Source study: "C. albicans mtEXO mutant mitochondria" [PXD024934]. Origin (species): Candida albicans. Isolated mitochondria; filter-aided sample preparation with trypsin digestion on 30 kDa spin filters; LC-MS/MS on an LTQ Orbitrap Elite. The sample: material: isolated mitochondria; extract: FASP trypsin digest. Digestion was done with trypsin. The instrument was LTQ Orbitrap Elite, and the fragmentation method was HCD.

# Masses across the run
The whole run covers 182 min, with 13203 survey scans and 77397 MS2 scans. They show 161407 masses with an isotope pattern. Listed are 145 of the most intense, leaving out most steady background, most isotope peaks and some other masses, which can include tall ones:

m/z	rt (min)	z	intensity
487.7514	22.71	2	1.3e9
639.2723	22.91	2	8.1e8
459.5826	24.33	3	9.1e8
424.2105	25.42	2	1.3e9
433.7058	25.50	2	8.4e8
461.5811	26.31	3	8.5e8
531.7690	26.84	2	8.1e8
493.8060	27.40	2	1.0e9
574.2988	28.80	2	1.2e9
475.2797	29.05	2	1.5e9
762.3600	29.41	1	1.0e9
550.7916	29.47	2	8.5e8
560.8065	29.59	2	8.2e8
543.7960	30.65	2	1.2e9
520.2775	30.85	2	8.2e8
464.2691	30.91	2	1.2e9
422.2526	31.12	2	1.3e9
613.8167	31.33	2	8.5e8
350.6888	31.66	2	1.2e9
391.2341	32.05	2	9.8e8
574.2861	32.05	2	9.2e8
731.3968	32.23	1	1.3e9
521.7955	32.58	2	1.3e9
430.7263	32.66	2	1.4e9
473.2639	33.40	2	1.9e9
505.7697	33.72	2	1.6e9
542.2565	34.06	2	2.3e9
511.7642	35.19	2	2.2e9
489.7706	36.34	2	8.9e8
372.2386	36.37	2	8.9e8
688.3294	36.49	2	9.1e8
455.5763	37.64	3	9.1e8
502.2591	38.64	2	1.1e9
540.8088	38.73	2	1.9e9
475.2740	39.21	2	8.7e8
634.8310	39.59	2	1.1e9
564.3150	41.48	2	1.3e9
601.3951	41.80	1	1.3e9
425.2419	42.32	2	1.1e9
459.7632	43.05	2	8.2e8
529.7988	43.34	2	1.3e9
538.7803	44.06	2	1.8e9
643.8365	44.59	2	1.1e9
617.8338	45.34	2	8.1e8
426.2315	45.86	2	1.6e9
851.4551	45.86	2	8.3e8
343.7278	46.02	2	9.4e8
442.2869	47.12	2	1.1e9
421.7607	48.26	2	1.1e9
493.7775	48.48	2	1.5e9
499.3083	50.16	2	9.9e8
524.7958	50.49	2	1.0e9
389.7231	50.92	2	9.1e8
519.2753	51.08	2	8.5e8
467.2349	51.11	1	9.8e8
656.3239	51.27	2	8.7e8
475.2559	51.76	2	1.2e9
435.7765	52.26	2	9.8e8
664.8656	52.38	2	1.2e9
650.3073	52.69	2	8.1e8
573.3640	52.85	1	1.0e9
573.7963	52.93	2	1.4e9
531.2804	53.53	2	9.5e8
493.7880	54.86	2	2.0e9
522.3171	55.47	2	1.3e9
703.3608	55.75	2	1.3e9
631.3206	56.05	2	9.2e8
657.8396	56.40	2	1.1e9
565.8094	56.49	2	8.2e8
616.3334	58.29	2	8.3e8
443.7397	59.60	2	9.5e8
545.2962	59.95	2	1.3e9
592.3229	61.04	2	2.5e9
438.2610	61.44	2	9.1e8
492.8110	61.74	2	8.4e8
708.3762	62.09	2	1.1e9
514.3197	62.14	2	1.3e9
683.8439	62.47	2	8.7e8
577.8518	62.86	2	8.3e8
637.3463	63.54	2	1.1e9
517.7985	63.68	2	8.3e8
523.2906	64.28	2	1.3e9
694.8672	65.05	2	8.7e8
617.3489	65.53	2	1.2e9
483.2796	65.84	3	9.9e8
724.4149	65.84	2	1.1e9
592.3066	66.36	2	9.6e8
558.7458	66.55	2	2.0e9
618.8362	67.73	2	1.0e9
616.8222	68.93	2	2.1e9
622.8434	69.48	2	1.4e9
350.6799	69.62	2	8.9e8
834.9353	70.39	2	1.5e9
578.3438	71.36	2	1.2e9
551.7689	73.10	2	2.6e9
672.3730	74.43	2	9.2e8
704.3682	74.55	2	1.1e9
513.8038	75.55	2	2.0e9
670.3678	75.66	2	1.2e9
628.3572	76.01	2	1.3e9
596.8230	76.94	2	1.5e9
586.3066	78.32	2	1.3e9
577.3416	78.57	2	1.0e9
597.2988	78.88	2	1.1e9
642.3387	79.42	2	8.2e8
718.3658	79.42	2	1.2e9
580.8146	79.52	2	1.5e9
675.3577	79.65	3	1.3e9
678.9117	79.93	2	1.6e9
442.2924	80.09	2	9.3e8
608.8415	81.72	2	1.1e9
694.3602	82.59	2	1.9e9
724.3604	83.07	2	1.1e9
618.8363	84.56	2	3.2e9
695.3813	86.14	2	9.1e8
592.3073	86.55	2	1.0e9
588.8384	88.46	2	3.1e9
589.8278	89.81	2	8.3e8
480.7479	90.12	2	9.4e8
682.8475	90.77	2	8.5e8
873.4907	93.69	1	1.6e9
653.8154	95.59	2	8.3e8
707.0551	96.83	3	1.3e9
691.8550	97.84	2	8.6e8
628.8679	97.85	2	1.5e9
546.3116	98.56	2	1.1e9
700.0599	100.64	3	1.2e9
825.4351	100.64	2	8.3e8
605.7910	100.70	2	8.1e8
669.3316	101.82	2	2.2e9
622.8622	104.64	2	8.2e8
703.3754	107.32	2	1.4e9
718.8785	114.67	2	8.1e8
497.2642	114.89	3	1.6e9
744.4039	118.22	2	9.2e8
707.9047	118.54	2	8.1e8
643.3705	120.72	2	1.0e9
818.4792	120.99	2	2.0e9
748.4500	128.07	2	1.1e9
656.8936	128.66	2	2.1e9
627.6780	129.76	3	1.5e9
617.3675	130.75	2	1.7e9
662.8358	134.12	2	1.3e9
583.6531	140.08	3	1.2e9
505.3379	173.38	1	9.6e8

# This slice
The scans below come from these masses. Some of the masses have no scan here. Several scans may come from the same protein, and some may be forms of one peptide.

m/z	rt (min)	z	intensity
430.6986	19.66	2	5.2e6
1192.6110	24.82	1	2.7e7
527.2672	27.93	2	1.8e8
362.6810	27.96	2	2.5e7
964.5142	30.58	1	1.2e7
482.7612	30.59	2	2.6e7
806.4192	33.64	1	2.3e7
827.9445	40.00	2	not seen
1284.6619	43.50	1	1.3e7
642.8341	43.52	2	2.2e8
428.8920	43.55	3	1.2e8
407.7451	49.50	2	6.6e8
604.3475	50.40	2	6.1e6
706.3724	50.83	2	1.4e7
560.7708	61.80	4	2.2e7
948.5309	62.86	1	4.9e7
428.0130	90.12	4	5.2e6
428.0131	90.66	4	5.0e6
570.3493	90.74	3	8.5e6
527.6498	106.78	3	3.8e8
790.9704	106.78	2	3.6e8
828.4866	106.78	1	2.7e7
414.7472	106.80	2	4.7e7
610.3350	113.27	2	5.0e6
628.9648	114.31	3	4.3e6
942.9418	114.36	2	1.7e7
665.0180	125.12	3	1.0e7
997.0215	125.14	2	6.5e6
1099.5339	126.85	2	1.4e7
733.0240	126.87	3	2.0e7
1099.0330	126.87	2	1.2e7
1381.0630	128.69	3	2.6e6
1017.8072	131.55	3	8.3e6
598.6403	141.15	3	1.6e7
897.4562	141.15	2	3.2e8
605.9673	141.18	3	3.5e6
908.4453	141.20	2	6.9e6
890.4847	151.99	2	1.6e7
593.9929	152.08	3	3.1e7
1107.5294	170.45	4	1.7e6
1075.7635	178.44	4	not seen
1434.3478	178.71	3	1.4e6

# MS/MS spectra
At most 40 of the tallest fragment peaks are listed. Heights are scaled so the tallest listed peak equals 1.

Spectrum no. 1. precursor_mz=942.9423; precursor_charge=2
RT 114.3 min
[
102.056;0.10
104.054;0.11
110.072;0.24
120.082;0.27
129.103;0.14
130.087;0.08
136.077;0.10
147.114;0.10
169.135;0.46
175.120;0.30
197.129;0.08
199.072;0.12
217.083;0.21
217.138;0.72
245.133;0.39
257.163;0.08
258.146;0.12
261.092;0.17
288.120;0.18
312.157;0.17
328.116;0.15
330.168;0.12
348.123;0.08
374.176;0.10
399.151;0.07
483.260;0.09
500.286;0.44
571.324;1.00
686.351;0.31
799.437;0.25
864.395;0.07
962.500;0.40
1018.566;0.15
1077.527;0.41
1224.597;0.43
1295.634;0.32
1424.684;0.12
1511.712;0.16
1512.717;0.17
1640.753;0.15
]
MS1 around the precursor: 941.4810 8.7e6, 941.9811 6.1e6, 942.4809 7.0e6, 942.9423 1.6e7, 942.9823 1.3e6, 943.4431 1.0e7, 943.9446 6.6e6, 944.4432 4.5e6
Proposed sequence: IMESEAFDYLDAPVER 99%
Ions assigned: 175.120 y1 | 500.286 y4 | 571.324 y5 | 686.351 y6 | 799.437 y7 | 962.500 y8 | 1077.527 y9 | 1224.597 y10 | 1295.634 y11 | 1424.684 y12 | 1511.712 y13 | 1640.753 y14 | 245.133 b2 | 374.176 b3 | 483.260 y4-NH3 | 217.138 a2 | 169.135 PV-CO internal | 197.129 PV internal | 199.072 ES-H2O internal | 217.083 ES internal | 261.092 ME internal | 288.120 SEA internal | 348.123 MES internal | 102.056 immonium E | 104.054 immonium M | 120.082 immonium F | 136.077 immonium Y | 1512.717 y13+i

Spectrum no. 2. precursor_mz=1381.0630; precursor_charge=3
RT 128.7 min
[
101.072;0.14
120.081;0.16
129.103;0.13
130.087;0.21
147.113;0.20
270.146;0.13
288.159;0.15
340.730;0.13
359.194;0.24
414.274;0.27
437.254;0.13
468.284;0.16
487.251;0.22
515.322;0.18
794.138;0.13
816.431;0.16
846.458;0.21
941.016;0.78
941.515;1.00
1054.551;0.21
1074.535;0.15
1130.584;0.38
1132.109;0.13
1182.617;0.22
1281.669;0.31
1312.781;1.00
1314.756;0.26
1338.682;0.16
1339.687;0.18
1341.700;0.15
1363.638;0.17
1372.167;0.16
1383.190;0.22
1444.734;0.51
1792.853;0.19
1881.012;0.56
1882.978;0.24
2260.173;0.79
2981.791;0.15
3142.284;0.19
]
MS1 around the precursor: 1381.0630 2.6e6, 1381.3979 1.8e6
Proposed sequence: unidentified

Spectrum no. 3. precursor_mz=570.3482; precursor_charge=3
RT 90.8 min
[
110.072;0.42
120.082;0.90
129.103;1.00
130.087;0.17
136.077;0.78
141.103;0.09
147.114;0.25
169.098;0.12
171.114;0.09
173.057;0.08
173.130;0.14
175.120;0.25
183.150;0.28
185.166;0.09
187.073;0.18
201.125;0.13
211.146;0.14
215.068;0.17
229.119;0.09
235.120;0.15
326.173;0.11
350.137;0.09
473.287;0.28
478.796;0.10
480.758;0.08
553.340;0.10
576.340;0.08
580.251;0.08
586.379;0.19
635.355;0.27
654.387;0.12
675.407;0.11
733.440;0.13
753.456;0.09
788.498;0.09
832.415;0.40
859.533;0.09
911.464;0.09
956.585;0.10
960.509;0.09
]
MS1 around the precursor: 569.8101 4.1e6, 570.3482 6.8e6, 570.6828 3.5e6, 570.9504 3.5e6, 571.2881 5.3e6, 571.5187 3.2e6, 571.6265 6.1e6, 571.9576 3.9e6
Proposed sequence: SIKPLDVPAIVDSVKK 99%
Ions assigned: 147.114 y1 | 576.340 y5 | 675.407 y6 | 788.498 y7 | 859.533 y8 | 956.585 y9 | 478.796 y9(2+) | 201.125 b2 | 654.387 b6 | 753.456 b7 | 129.103 y1-H2O | 130.087 y1-NH3 | 173.130 a2

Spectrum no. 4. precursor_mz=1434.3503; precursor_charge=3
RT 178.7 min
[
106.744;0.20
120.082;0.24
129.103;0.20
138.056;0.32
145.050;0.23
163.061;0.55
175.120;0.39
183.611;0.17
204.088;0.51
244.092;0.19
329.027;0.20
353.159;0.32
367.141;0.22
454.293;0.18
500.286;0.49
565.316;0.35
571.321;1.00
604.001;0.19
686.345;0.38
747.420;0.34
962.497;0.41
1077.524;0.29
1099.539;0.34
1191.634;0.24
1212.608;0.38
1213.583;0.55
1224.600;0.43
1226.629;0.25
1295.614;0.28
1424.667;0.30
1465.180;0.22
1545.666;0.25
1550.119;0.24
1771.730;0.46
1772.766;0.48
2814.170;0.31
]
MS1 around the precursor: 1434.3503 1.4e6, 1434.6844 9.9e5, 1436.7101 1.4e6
Proposed sequence: TNHLVTVENGFPGFGVGSEIC[Carbamidomethyl]AQIMESEAFDYLDAPVER isolated at M+2 80%; alternatively TNHLVTVEN[Deamidated]GFPGFGVGSEIC[Carbamidomethyl]AQIMESEAFDYLDAPVER isolated at M+1 10%
Ions assigned (top candidate): 175.120 y1 | 500.286 y4 | 571.321 y5 | 686.345 y6 | 962.497 y8 | 1077.524 y9 | 1224.600 y10 | 1295.614 y11 | 1424.667 y12 | 353.159 b3 | 565.316 b5 | 1212.608 b11 | 747.420 b7-H2O | 1099.539 b21-H2O(2+) | 244.092 EN internal | 120.082 immonium F

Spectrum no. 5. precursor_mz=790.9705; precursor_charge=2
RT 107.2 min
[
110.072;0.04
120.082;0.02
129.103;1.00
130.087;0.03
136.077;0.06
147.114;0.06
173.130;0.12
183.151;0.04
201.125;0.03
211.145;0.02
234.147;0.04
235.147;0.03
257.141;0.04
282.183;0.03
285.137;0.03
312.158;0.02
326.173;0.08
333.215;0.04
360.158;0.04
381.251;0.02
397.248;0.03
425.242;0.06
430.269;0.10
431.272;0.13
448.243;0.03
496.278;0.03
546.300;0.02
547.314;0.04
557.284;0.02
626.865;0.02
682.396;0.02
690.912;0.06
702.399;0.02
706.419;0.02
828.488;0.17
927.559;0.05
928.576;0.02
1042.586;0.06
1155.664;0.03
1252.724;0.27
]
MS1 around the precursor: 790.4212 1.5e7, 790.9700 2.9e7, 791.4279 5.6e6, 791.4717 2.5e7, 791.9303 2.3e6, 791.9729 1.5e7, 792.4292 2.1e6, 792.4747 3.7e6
Relative to scan 3, the neutral mass is about 128.10 Da lighter. Shared peaks include scan 3's b2 and y1. Moved by the same mass: that scan's y5 to 448.243 (y4 here), y6 to 547.314 (y5 here), y9 to 828.488 (y8 here).
Proposed sequence: SIKPLDVPAIVDSVK 99%
Ions assigned: 147.114 y1 | 333.215 y3 | 448.243 y4 | 547.314 y5 | 828.488 y8 | 927.559 y9 | 1042.586 y10 | 1155.664 y11 | 1252.724 y12 | 626.865 y12(2+) | 690.912 y13(2+) | 201.125 b2 | 129.103 y1-H2O | 130.087 y1-NH3 | 682.396 y13-NH3(2+) | 173.130 a2 | 282.183 PAI internal | 312.158 DVP internal | 326.173 PLD internal | 381.251 VPAI internal | 425.242 PLDV internal | 496.278 PAIVD internal

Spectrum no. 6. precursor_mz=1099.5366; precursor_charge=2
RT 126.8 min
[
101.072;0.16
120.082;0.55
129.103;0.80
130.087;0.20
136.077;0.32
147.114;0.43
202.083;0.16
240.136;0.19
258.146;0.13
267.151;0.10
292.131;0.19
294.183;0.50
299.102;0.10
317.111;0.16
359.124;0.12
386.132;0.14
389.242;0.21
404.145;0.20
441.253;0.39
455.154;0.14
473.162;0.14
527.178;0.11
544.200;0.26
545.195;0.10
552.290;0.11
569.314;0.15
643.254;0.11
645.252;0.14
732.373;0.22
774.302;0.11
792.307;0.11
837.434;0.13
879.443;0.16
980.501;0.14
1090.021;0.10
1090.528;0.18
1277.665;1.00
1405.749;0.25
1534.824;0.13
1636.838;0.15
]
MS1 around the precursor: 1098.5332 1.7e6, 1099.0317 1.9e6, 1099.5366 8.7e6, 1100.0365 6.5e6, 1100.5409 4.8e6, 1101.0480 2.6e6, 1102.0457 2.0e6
Proposed sequence: DSNSSATEKPSLTFYQFFK isolated at M+1 99%
Ions assigned: 147.114 y1 | 294.183 y2 | 441.253 y3 | 569.314 y4 | 732.373 y5 | 879.443 y6 | 980.501 y7 | 1277.665 y10 | 1405.749 y11 | 317.111 b3 | 404.145 b4 | 792.307 b8 | 129.103 y1-H2O | 130.087 y1-NH3 | 552.290 y4-NH3 | 299.102 b3-H2O | 386.132 b4-H2O | 473.162 b5-H2O | 544.200 b6-H2O | 545.195 b6-NH3 | 645.252 b7-H2O | 774.302 b8-H2O | 1090.021 prec-H2O(2+) | 1090.528 prec-NH3(2+) | 202.083 SN internal | 240.136 EK-H2O internal | 258.146 EK internal | 292.131 YQ internal | 101.072 immonium Q | 120.082 immonium F | 136.077 immonium Y

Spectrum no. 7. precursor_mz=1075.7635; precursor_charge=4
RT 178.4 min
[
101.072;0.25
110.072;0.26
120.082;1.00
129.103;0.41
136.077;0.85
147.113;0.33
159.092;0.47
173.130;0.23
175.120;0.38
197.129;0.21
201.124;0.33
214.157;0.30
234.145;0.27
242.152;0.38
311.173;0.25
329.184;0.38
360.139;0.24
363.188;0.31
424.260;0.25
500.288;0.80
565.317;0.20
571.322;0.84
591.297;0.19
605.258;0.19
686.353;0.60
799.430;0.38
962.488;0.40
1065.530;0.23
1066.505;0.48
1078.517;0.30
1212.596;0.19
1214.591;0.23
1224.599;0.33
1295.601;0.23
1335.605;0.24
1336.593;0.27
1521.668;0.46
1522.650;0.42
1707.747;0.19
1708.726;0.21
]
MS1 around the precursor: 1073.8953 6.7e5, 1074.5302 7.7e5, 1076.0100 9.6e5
Proposed sequence: TNHLVTVENGFPGFGVGSEIC[Carbamidomethyl]AQIMESEAFDYLDAPVER isolated at M+1 85%
Ions assigned: 175.120 y1 | 500.288 y4 | 571.322 y5 | 686.353 y6 | 799.430 y7 | 962.488 y8 | 1224.599 y10 | 1295.601 y11 | 565.317 b5 | 1065.530 b10 | 1212.596 b11 | 173.130 VT-CO internal | 197.129 PV internal | 201.124 VT internal | 214.157 QI-CO internal | 242.152 QI internal | 101.072 immonium Q | 110.072 immonium H | 120.082 immonium F | 136.077 immonium Y

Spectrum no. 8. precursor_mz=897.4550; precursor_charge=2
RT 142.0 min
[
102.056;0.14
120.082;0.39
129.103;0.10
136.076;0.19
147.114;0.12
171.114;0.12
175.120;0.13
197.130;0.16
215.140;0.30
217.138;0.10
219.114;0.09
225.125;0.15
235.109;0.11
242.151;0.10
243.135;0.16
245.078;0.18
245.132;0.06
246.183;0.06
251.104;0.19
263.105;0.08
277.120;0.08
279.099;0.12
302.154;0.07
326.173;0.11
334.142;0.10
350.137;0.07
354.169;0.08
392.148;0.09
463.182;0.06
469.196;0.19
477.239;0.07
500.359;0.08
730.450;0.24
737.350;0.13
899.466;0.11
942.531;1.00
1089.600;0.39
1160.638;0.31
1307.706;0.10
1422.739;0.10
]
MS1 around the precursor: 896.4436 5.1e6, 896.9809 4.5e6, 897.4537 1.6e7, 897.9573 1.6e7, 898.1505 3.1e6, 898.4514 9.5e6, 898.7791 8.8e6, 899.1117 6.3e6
Proposed sequence: ELEDFAFPDTEVILR 99%
Ions assigned: 175.120 y1 | 500.359 y4 | 730.450 y6 | 942.531 y8 | 1089.600 y9 | 1160.638 y10 | 1307.706 y11 | 1422.739 y12 | 243.135 b2 | 225.125 b2-H2O | 354.169 b3-H2O | 469.196 b4-H2O | 102.056 a1 | 215.140 a2 | 219.114 FA internal | 235.109 DF-CO internal | 245.078 ED internal | 245.132 FP internal | 263.105 DF internal | 334.142 DFA internal | 392.148 EDF internal | 463.182 EDFA internal | 120.082 immonium F

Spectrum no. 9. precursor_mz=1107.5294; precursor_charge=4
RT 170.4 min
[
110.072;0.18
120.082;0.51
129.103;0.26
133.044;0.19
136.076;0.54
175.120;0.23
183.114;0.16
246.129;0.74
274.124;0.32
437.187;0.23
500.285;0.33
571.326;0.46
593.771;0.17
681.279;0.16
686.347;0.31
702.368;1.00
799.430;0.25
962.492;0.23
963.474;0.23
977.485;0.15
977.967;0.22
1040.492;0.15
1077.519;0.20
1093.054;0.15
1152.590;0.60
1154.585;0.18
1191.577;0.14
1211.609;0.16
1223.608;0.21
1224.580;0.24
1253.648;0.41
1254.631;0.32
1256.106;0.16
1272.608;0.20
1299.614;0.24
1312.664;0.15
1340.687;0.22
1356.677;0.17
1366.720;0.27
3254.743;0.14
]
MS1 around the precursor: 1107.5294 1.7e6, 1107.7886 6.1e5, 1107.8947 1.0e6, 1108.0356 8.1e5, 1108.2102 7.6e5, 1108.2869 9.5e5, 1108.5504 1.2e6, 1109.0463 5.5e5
Relative to scan 1, this peptide measures about 2542.22 Da heavier. The peaks in common include scan 1's y1, y4, y5, y6, y7, y8, y9 and y10.
Proposed sequence: KTNHLVTVENGFPGFGVGSEIC[Carbamidomethyl]AQIMESEAFDYLDAPVER 60%
Ions assigned: 175.120 y1 | 500.285 y4 | 571.326 y5 | 686.347 y6 | 799.430 y7 | 962.492 y8 | 1077.519 y9 | 1224.580 y10 | 1340.687 b12 | 110.072 immonium H | 120.082 immonium F | 133.044 immonium C(cam) | 136.076 immonium Y

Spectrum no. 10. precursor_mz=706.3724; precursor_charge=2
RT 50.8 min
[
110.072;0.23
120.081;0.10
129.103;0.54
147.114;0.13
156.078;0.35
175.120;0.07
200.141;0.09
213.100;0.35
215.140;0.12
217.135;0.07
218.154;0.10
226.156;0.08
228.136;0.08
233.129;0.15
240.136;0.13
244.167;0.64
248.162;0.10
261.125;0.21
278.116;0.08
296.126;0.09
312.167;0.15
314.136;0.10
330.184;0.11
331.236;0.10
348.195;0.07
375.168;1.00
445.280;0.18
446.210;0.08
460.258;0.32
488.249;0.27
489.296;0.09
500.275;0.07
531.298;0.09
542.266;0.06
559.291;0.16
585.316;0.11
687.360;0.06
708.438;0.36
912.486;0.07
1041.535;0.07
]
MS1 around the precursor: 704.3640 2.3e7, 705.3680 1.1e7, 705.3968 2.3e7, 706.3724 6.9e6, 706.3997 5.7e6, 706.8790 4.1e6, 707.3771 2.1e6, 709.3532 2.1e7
Proposed sequence: IEKEGTDLTIVGH 90%
Ions assigned: 156.078 y1 | 213.100 y2 | 312.167 y3 | 912.486 y9 | 1041.535 y10 | 585.316 y11(2+) | 500.275 b4 | 215.140 a2 | 110.072 immonium H

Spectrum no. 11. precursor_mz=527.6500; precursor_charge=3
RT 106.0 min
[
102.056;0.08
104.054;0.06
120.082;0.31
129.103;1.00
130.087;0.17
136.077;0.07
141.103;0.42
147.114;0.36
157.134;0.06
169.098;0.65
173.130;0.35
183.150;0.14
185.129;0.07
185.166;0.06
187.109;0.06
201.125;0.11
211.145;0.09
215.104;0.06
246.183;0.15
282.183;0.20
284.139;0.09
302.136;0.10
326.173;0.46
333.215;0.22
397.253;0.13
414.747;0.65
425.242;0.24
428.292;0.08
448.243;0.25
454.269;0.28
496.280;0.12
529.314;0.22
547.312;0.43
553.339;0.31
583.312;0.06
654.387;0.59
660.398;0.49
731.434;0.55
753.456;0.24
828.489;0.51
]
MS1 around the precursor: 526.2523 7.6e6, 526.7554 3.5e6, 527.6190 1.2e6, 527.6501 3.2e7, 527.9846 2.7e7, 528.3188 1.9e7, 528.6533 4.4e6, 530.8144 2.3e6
Same neutral mass as scan 5, at another charge. The peaks in common include that scan's b2, y1, y3, y4, y5 and y8.
Proposed sequence: SIKPLDVPAIVDSVK 99%
Ions assigned: 147.114 y1 | 246.183 y2 | 333.215 y3 | 448.243 y4 | 547.312 y5 | 660.398 y6 | 731.434 y7 | 828.489 y8 | 414.747 y8(2+) | 201.125 b2 | 654.387 b6 | 753.456 b7 | 129.103 y1-H2O | 130.087 y1-NH3 | 173.130 a2 | 141.103 PA-CO internal | 157.134 AI-CO internal | 169.098 PA internal | 183.150 PL-CO internal | 185.129 AI internal | 187.109 SV internal | 211.145 PL internal | 215.104 DV internal | 282.183 PAI internal | 302.136 VDS internal | 326.173 PLD internal | 425.242 PLDV internal | 454.269 KPLD internal | 496.280 PAIVD internal | 583.312 PAIVDS internal

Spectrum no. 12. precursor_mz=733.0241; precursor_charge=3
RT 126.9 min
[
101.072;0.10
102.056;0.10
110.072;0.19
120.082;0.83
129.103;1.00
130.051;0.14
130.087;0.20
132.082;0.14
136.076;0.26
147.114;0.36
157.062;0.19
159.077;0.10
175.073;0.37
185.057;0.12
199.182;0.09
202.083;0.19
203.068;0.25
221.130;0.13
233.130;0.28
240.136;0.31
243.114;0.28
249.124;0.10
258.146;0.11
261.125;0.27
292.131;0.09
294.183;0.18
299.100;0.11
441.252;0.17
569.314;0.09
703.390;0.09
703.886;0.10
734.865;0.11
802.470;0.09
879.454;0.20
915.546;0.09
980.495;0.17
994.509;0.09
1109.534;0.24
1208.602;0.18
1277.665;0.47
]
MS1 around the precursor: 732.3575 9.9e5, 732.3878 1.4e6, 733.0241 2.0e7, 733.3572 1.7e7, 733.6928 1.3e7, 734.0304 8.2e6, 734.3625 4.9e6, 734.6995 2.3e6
Proposed sequence: DSNSSATEKPSLTFYQFFK 99%
Ions assigned: 147.114 y1 | 294.183 y2 | 441.252 y3 | 221.130 y3(2+) | 569.314 y4 | 879.454 y6 | 980.495 y7 | 1277.665 y10 | 703.390 y11(2+) | 203.068 b2 | 129.103 y1-H2O | 130.087 y1-NH3 | 185.057 b2-H2O | 299.100 b3-H2O | 175.073 a2 | 159.077 SA internal | 202.083 SN internal | 240.136 EK-H2O internal | 249.124 TF internal | 258.146 EK internal | 292.131 YQ internal | 101.072 immonium Q | 102.056 immonium E | 120.082 immonium F | 136.076 immonium Y | 703.886 y11(2+)+i

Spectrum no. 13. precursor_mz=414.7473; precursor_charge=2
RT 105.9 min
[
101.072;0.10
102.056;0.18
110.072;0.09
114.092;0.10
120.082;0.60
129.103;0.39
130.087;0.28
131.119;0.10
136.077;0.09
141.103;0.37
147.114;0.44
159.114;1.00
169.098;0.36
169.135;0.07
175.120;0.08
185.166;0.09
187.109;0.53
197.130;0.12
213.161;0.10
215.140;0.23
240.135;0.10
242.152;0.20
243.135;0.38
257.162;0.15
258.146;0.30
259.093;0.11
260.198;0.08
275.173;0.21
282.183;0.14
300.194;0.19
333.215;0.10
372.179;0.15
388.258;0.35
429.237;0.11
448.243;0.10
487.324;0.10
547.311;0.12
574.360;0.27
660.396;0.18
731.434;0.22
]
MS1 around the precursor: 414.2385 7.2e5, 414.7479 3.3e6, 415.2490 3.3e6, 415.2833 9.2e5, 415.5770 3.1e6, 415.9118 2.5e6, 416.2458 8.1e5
Relative to scan 5, this peptide measures about 752.45 Da lighter. The two peak together, so the shorter may have broken off the longer in the ion source. Shared peaks include scan 5's y1, y3, y4 and y5.
Proposed sequence: PAIVDSVK 99%
Ions assigned: 147.114 y1 | 333.215 y3 | 448.243 y4 | 547.311 y5 | 660.396 y6 | 731.434 y7 | 169.098 b2 | 282.183 b3 | 129.103 y1-H2O | 130.087 y1-NH3 | 141.103 a2

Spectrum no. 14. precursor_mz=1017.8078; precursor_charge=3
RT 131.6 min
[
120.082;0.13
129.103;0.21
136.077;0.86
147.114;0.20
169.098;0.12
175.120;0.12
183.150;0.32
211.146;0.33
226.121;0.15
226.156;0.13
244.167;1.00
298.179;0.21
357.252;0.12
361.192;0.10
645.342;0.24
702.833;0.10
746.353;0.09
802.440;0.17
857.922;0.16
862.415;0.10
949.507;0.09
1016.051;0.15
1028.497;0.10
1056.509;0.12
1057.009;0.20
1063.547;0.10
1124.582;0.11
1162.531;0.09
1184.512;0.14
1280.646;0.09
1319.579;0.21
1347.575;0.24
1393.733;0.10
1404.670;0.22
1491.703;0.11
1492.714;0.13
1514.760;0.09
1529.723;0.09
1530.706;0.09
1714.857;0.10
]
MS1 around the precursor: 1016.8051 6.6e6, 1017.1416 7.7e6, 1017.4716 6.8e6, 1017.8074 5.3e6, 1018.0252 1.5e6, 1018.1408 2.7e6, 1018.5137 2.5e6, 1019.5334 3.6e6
Proposed sequence: unassigned

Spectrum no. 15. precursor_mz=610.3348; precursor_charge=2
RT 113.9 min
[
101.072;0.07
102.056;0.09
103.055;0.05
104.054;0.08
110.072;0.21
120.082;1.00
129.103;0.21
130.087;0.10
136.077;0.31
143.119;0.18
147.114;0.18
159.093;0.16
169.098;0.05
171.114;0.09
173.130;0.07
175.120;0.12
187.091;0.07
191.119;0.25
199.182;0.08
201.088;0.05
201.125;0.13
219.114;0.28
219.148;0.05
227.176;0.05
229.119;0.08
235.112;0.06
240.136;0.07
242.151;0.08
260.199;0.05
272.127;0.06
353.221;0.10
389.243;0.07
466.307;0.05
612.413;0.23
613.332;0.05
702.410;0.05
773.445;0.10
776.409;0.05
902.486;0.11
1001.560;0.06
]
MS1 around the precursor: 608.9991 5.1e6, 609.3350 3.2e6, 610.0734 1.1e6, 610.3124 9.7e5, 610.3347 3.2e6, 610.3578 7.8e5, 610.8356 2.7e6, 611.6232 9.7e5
Proposed sequence: FAVEAAEILEK 98%
Ions assigned: 147.114 y1 | 389.243 y3 | 702.410 y6 | 773.445 y7 | 902.486 y8 | 1001.560 y9 | 219.114 b2 | 129.103 y1-H2O | 130.087 y1-NH3 | 191.119 a2 | 143.119 AV-CO internal | 171.114 AV internal | 199.182 IL-CO internal | 201.088 EA internal | 201.125 VE-CO internal | 227.176 IL internal | 229.119 VE internal | 272.127 EAA internal | 102.056 immonium E | 120.082 immonium F

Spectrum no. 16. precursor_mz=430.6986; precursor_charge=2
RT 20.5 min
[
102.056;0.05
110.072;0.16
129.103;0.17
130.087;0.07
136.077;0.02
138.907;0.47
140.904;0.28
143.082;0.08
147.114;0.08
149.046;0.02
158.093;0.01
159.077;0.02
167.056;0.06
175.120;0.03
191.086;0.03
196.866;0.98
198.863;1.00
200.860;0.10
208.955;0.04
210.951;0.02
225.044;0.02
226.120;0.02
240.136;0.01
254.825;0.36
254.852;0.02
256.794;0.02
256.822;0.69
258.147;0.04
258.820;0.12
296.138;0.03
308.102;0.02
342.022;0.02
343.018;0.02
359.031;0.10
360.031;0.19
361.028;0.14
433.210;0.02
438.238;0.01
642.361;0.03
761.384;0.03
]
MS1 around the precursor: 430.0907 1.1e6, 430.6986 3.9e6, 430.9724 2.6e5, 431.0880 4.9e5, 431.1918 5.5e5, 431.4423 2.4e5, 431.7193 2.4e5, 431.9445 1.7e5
Proposed sequence: unassigned

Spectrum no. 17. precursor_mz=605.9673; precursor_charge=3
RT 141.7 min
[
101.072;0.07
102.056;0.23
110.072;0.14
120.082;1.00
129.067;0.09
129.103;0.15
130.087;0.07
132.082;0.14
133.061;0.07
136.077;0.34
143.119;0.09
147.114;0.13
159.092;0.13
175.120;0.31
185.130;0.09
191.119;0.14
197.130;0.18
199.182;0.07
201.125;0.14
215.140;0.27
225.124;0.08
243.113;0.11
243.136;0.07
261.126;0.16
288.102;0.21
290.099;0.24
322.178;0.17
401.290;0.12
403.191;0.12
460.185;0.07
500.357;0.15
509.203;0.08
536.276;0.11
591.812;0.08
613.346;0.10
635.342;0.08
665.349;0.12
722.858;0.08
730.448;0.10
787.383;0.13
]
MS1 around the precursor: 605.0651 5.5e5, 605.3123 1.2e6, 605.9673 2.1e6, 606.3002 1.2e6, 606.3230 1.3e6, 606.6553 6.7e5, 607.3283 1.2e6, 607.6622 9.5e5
Relative to scan 8, the neutral mass is about 21.98 Da heavier. Recurring here: scan 8's b2, y1, y4 and y6.
Proposed sequence: ELEDFAFPDTEVILR + a sodium ion in place of a proton (+21.982 Da) (site open) 90%
Ions assigned: 175.120 y1 | 401.290 y3 | 500.357 y4 | 730.448 y6 | 591.812 y10(2+) | 665.349 y11(2+) | 722.858 y12(2+) | 787.383 y13(2+) | 243.136 b2 | 225.124 b2-H2O | 102.056 a1 | 215.140 a2 | 120.082 immonium F

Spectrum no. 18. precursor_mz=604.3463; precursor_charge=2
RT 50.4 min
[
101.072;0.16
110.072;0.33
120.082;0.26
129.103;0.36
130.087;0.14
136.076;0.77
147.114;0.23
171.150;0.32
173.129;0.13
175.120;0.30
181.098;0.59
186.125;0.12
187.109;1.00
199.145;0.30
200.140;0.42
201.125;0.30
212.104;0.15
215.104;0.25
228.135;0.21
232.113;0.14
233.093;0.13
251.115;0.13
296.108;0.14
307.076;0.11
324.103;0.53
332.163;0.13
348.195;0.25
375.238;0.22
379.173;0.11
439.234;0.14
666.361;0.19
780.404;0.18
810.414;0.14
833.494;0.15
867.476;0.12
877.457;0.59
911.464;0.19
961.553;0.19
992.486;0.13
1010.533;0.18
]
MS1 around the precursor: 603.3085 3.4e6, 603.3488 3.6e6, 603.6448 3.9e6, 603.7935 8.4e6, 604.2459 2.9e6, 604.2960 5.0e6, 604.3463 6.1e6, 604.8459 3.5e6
Proposed sequence: NILHEVQQVK 90%
Ions assigned: 147.114 y1 | 867.476 y7 | 228.135 b2 | 129.103 y1-H2O | 130.087 y1-NH3 | 200.140 a2 | 101.072 immonium Q | 110.072 immonium H
Apparently also in the isolation window: DVDPNYQLSR (2+, m/z 603.79): 175.120 y1 | 215.104 b2 | 375.238 y3 | 666.361 y5 | 780.404 y6 | 877.457 y7 | 992.486 y8

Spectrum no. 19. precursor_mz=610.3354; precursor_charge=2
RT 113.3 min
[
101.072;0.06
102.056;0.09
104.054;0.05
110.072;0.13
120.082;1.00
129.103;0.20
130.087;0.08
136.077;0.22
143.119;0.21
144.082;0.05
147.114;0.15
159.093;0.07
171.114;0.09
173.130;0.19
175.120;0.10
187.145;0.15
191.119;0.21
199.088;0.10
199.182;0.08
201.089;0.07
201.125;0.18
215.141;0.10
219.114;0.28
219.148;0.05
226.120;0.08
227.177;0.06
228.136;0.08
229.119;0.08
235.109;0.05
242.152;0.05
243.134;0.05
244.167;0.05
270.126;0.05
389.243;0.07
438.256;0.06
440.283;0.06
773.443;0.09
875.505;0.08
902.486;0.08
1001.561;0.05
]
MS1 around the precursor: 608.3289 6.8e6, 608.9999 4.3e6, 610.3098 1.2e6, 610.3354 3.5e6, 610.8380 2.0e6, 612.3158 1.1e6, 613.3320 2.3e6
The same precursor as scan 15. Shared peaks include scan 15's b2, y1, y3, y7, y8 and y9.
Proposed sequence: FAVEAAEILEK 99%
Ions assigned: 147.114 y1 | 389.243 y3 | 773.443 y7 | 902.486 y8 | 1001.561 y9 | 219.114 b2 | 129.103 y1-H2O | 130.087 y1-NH3 | 191.119 a2 | 143.119 AV-CO internal | 171.114 AV internal | 199.182 IL-CO internal | 201.089 EA internal | 201.125 VE-CO internal | 215.141 EI-CO internal | 227.177 IL internal | 229.119 VE internal | 243.134 EI internal | 102.056 immonium E | 120.082 immonium F

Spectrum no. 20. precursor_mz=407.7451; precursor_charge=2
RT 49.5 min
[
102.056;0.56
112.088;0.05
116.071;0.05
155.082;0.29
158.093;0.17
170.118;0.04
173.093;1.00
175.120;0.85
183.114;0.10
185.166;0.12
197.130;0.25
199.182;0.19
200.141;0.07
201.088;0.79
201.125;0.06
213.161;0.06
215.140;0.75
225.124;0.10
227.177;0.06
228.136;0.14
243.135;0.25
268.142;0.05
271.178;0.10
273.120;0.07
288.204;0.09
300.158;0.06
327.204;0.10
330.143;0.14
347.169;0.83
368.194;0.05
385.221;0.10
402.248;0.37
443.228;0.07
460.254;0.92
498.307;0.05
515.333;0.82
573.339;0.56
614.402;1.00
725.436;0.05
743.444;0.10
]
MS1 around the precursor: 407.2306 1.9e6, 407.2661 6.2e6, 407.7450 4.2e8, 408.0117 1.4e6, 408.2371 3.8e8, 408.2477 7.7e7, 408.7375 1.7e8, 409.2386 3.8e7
Proposed sequence: AEVLNLR 99%
Ions assigned: 175.120 y1 | 288.204 y2 | 402.248 y3 | 515.333 y4 | 614.402 y5 | 743.444 y6 | 201.088 b2 | 300.158 b3 | 158.093 y1-NH3 | 271.178 y2-NH3 | 385.221 y3-NH3 | 498.307 y4-NH3 | 725.436 y6-H2O | 173.093 a2 | 185.166 VL-CO internal | 200.141 LN-CO internal | 213.161 VL internal | 228.136 LN internal | 327.204 VLN internal | 102.056 immonium E | 112.088 immonium R-NH3

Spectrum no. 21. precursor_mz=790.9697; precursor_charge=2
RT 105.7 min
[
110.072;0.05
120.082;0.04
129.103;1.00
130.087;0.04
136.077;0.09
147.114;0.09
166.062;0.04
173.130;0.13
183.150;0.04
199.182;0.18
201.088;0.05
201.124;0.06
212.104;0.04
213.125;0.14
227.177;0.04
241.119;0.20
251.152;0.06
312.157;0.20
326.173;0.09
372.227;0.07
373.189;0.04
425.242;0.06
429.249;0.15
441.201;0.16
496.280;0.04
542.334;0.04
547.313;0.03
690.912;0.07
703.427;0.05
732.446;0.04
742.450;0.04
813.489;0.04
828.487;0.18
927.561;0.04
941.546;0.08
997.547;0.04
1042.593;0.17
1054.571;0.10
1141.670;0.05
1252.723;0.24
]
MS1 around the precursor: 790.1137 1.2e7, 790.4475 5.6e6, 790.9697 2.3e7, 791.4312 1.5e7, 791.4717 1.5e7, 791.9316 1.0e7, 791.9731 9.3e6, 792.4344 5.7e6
The same precursor as scan 5, but 2 min earlier. Shared peaks include scan 5's b2, y1, y5, y8, y9, y10, y12 and y13(2+).
Proposed sequence: SIKPLDVPAIVDSVK 99%
Ions assigned: 147.114 y1 | 547.313 y5 | 828.487 y8 | 927.561 y9 | 1042.593 y10 | 1252.723 y12 | 690.912 y13(2+) | 201.124 b2 | 129.103 y1-H2O | 130.087 y1-NH3 | 173.130 a2 | 312.157 DVP internal | 326.173 PLD internal | 425.242 PLDV internal | 496.280 PAIVD internal

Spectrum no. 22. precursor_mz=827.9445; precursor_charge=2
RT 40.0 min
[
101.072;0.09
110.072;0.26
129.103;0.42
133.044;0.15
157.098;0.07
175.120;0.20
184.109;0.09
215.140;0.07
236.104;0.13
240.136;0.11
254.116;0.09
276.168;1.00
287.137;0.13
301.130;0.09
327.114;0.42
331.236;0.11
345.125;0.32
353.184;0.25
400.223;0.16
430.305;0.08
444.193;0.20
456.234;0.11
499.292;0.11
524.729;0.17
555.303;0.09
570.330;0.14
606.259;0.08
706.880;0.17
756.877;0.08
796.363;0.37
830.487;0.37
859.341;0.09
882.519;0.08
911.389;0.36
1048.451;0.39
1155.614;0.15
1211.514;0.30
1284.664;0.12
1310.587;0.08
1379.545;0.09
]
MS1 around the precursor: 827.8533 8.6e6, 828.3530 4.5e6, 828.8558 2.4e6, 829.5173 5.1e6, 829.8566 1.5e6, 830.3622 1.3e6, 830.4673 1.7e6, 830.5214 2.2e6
Relative to scan 10, the neutral mass is about 243.14 Da heavier. Shifted by that mass, divided by the ion's charge: scan 10's y2 to 456.234 (y4 here), y3 to 555.303 (y5 here), y9 to 1155.614 (y11 here), y10 to 1284.664 (y12 here), y11(2+) to 706.880 (y13(2+) here).
Proposed sequence: IEKEGTDLTIVGHSR 99%
Ions assigned: 175.120 y1 | 456.234 y4 | 555.303 y5 | 882.519 y8 | 1155.614 y11 | 1284.664 y12 | 706.880 y13(2+) | 215.140 a2 | 110.072 immonium H

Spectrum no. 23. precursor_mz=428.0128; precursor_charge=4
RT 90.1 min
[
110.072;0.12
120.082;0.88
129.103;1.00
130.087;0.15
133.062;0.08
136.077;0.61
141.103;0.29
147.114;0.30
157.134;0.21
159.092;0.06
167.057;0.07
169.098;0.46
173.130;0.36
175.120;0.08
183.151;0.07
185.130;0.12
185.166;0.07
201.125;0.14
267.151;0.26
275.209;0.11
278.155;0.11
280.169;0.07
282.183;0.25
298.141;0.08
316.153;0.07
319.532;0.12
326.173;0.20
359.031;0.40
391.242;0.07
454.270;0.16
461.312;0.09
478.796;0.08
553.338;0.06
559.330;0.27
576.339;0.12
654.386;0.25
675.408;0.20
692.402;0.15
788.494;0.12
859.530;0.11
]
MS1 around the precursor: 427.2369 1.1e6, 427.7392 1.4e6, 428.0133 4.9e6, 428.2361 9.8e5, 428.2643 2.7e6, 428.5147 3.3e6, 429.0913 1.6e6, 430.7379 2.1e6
Same neutral mass as scan 3, in a different charge state. Recurring here: scan 3's b2, b6, y1, y5, y6, y7, y8 and y9(2+).
Proposed sequence: SIKPLDVPAIVDSVKK 99%
Ions assigned: 147.114 y1 | 275.209 y2 | 461.312 y4 | 576.339 y5 | 675.408 y6 | 788.494 y7 | 859.530 y8 | 478.796 y9(2+) | 319.532 y9(3+) | 201.125 b2 | 654.386 b6 | 129.103 y1-H2O | 130.087 y1-NH3 | 173.130 a2 | 282.183 PAI internal | 326.173 PLD internal | 454.270 KPLD internal

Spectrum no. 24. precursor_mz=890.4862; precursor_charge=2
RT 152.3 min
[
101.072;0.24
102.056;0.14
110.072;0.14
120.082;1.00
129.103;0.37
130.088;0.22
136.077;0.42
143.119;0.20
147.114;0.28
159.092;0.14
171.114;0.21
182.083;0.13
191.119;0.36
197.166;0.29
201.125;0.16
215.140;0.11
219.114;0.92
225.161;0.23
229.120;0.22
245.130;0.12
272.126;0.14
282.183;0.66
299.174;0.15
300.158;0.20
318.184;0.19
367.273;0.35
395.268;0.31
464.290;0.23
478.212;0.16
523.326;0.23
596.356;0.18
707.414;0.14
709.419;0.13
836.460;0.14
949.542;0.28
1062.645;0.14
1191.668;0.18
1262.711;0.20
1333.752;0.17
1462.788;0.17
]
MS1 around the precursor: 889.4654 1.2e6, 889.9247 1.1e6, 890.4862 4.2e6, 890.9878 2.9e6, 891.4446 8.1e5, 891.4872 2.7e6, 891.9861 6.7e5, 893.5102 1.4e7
Compared with scan 19, this peptide measures about 560.30 Da heavier. Shared peaks include that scan's b2 and y1. Moved by the same mass: scan 19's y3 to 949.542 (y8 here), y7 to 1333.752 (y12 here), y8 to 1462.788 (y13 here).
Proposed sequence: FAVEAAEILEKDFGIK 99%
Ions assigned: 147.114 y1 | 464.290 y4 | 707.414 y6 | 836.460 y7 | 949.542 y8 | 1191.668 y10 | 1262.711 y11 | 1333.752 y12 | 1462.788 y13 | 219.114 b2 | 318.184 b3 | 129.103 y1-H2O | 130.088 y1-NH3 | 191.119 a2 | 143.119 AV-CO internal | 171.114 AV internal | 201.125 VE-CO internal | 229.120 VE internal | 272.126 EAA internal | 300.158 AVE internal | 102.056 immonium E | 120.082 immonium F

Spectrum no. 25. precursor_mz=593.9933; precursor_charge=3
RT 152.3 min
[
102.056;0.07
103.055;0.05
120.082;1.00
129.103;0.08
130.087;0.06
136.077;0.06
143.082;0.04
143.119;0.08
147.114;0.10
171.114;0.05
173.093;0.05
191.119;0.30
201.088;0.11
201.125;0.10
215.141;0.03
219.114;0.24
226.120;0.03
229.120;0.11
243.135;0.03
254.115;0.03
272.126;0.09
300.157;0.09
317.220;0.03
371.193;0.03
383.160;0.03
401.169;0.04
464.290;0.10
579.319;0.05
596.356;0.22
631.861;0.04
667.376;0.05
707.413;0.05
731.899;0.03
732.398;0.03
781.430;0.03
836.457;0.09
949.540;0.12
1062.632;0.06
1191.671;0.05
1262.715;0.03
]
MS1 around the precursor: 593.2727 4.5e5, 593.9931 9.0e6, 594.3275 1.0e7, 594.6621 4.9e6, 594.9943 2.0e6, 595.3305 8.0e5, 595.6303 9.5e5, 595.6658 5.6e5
The same neutral mass as scan 24, in a different charge state and at about the same time. Shared peaks include that scan's b2, y1, y4, y6, y7, y8, y10 and y11.
Proposed sequence: FAVEAAEILEKDFGIK 99%
Ions assigned: 147.114 y1 | 317.220 y3 | 464.290 y4 | 579.319 y5 | 707.413 y6 | 836.457 y7 | 949.540 y8 | 1062.632 y9 | 1191.671 y10 | 1262.715 y11 | 631.861 y11(2+) | 667.376 y12(2+) | 731.899 y13(2+) | 781.430 y14(2+) | 219.114 b2 | 129.103 y1-H2O | 130.087 y1-NH3 | 191.119 a2 | 143.082 AA internal | 143.119 AV-CO internal | 171.114 AV internal | 173.093 EA-CO internal | 201.088 EA internal | 201.125 VE-CO internal | 215.141 EI-CO internal | 229.120 VE internal | 243.135 EI internal | 254.115 EAA-H2O internal | 272.126 EAA internal | 300.157 AVE internal | 371.193 AVEA internal | 401.169 EAAE internal | 102.056 immonium E | 120.082 immonium F | 732.398 y13(2+)+i

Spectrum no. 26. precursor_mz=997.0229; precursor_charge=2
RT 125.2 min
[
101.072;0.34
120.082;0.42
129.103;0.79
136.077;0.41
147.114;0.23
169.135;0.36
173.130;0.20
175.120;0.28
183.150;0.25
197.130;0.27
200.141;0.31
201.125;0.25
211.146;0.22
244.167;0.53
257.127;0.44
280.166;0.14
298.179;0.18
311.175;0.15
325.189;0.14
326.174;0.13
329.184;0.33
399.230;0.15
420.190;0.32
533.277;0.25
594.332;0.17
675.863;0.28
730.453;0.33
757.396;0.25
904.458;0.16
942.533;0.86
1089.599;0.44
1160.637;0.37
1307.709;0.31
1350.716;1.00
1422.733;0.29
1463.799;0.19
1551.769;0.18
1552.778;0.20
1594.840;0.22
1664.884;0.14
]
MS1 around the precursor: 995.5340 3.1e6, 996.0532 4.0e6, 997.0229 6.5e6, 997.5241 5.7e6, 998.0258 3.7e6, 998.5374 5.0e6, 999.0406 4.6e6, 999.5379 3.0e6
Compared with scan 8, this peptide measures about 199.14 Da heavier. The peaks in common include scan 8's y1, y6, y8, y9, y10, y11 and y12.
Proposed sequence: AKELEDFAFPDTEVILR 99%
Ions assigned: 175.120 y1 | 730.453 y6 | 942.533 y8 | 1089.599 y9 | 1160.637 y10 | 1307.709 y11 | 1422.733 y12 | 1551.769 y13 | 1664.884 y14 | 200.141 b2 | 329.184 b3 | 904.458 b8 | 311.175 b3-H2O | 120.082 immonium F | 1552.778 y13+i

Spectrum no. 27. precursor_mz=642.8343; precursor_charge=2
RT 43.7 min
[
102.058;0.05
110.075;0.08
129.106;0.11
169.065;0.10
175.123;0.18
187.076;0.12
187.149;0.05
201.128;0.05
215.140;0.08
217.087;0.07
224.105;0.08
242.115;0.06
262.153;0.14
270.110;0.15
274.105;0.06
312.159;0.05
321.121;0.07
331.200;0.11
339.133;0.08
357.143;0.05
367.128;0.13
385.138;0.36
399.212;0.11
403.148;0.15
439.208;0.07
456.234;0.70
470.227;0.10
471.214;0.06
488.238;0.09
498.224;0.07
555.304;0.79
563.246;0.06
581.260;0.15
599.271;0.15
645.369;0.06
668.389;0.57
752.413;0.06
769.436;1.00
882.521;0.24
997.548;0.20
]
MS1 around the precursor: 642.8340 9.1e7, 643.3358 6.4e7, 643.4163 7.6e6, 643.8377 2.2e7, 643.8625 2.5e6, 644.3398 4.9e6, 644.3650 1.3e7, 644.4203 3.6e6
Compared with scan 22, this peptide measures about 370.22 Da lighter. Shared peaks include scan 22's y4, y5 and y8.
Proposed sequence: EGTDLTIVGHSR 99%
Ions assigned: 262.153 y2 | 399.212 y3 | 456.234 y4 | 555.304 y5 | 668.389 y6 | 769.436 y7 | 882.521 y8 | 997.548 y9 | 403.148 b4 | 439.208 y4-NH3 | 752.413 y7-NH3 | 270.110 b3-H2O | 385.138 b4-H2O | 498.224 b5-H2O | 599.271 b6-H2O | 215.140 LT internal | 274.105 GTD internal

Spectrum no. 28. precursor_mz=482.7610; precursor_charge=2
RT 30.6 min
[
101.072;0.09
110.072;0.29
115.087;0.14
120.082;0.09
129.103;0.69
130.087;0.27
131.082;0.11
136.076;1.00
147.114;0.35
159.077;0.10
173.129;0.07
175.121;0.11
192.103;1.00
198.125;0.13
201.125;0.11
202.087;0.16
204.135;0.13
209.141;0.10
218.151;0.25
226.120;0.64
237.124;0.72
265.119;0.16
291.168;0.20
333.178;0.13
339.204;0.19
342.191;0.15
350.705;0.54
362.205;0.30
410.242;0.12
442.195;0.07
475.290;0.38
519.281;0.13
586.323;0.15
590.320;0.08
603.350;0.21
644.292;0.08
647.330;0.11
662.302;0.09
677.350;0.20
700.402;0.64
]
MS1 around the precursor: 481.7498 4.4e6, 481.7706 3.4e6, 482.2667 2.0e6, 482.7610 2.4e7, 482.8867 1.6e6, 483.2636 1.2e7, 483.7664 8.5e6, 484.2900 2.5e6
Proposed sequence: YTPQIASGK 99%
Ions assigned: 147.114 y1 | 204.135 y2 | 291.168 y3 | 362.205 y4 | 475.290 y5 | 603.350 y6 | 700.402 y7 | 350.705 y7(2+) | 265.119 b2 | 129.103 y1-H2O | 130.087 y1-NH3 | 586.323 y6-NH3 | 342.191 y7-NH3(2+) | 237.124 a2 | 131.082 AS-CO internal | 159.077 AS internal | 198.125 PQ-CO internal | 226.120 PQ internal | 339.204 PQI internal | 410.242 PQIA internal | 101.072 immonium Q | 136.076 immonium Y

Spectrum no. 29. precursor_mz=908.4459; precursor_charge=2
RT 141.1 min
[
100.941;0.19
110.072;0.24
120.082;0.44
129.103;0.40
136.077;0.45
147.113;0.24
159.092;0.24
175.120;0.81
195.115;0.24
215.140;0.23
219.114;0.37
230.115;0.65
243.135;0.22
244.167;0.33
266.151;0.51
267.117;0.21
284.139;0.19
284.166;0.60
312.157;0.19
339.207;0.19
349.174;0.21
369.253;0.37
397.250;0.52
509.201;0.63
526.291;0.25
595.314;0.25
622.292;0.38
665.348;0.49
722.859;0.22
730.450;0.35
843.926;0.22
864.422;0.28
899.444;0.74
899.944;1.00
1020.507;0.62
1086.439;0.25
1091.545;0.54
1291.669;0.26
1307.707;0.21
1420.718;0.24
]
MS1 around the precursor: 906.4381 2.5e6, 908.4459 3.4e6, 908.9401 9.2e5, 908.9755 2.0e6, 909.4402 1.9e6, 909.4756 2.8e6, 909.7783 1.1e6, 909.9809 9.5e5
Proposed sequence: ELEDFAFPDTEVILR and a sodium ion in place of a proton (+21.982 Da), position not fixed by the fragments 40%
Ions assigned: 175.120 y1 | 730.450 y6 | 1307.707 y11 | 843.926 y14(2+) | 243.135 b2 | 1086.439 b9 | 215.140 a2 | 899.444 prec-H2O(2+) | 120.082 immonium F | 899.944 prec-H2O(2+)+i

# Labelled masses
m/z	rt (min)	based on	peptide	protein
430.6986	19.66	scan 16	unlabelled	-
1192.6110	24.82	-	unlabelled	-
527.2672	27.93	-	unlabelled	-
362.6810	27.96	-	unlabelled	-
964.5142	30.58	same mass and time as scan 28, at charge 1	YTPQIASGK	Diacylglycerol kinase (Q5AD22)
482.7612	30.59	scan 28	YTPQIASGK	Diacylglycerol kinase (Q5AD22)
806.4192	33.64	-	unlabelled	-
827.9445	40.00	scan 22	IEKEGTDLTIVGHSR	PDB1
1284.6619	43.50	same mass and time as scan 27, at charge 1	EGTDLTIVGHSR	PDB1
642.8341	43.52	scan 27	EGTDLTIVGHSR	PDB1
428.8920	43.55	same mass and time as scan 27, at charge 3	EGTDLTIVGHSR	PDB1
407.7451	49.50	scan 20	AEVLNLR	PDB1
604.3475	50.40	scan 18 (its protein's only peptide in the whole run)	NILHEVQQVK	Zinc transporter (Q5A0W4) (rests on one peptide)
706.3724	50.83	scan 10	IEKEGTDLTIVGH	PDB1
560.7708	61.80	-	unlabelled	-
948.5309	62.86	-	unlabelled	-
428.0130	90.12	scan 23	SIKPLDVPAIVDSVKK	PDB1
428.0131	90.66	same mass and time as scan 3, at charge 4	SIKPLDVPAIVDSVKK	PDB1
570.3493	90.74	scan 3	SIKPLDVPAIVDSVKK	PDB1
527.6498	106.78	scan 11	SIKPLDVPAIVDSVK	PDB1
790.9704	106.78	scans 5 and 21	SIKPLDVPAIVDSVK	PDB1
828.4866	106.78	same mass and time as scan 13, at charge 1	PAIVDSVK	PDB1
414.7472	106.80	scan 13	PAIVDSVK	PDB1
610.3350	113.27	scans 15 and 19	FAVEAAEILEK	PDB1
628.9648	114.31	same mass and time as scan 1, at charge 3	IMESEAFDYLDAPVER	PDB1
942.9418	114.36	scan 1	IMESEAFDYLDAPVER	PDB1
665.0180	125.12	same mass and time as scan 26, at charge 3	AKELEDFAFPDTEVILR	PDB1
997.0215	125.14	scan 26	AKELEDFAFPDTEVILR	PDB1
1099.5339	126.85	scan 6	DSNSSATEKPSLTFYQFFK isolated at M+1	Diacylglycerol kinase (Q5AD22)
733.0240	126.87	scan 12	DSNSSATEKPSLTFYQFFK	Diacylglycerol kinase (Q5AD22)
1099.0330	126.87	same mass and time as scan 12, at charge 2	DSNSSATEKPSLTFYQFFK	Diacylglycerol kinase (Q5AD22)
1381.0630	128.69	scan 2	unlabelled	-
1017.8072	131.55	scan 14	unlabelled	-
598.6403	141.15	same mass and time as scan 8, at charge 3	ELEDFAFPDTEVILR	PDB1
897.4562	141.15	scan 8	ELEDFAFPDTEVILR	PDB1
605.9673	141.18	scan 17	ELEDFAFPDTEVILR with a sodium ion in place of a proton (+21.982 Da) (unlocalised)	PDB1
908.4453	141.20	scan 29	ELEDFAFPDTEVILR + a sodium ion in place of a proton (+21.982 Da) (site open) (only a guess)	PDB1, if the peptide is right
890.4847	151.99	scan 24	FAVEAAEILEKDFGIK	PDB1
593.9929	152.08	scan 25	FAVEAAEILEKDFGIK	PDB1
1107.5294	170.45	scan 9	KTNHLVTVENGFPGFGVGSEIC[Carbamidomethyl]AQIMESEAFDYLDAPVER (uncertain)	PDB1, if the peptide is right
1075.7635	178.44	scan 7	TNHLVTVENGFPGFGVGSEIC[Carbamidomethyl]AQIMESEAFDYLDAPVER isolated at M+1	PDB1
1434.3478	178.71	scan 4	TNHLVTVENGFPGFGVGSEIC[Carbamidomethyl]AQIMESEAFDYLDAPVER isolated at M+2 (uncertain)	PDB1

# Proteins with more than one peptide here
- Scans 1, 3, 4, 5, 7, 8, 10, 11, 13, 15, 17, 19, 20, 21, 22, 23, 24, 25, 26 and 27: 13 peptides of Pyruvate dehydrogenase E1 component subunit beta (PDB1, Q5A5V6). These scans cover residues 249-263, 267-344 and 355-371 of its 379 residues. Scans 9 and 29 may belong here too.
- Scans 6, 12 and 28: 2 peptides of Diacylglycerol kinase (CAALFM_C200790CA, Q5AD22). These scans cover residues 107-125 and 245-253 of its 345 residues.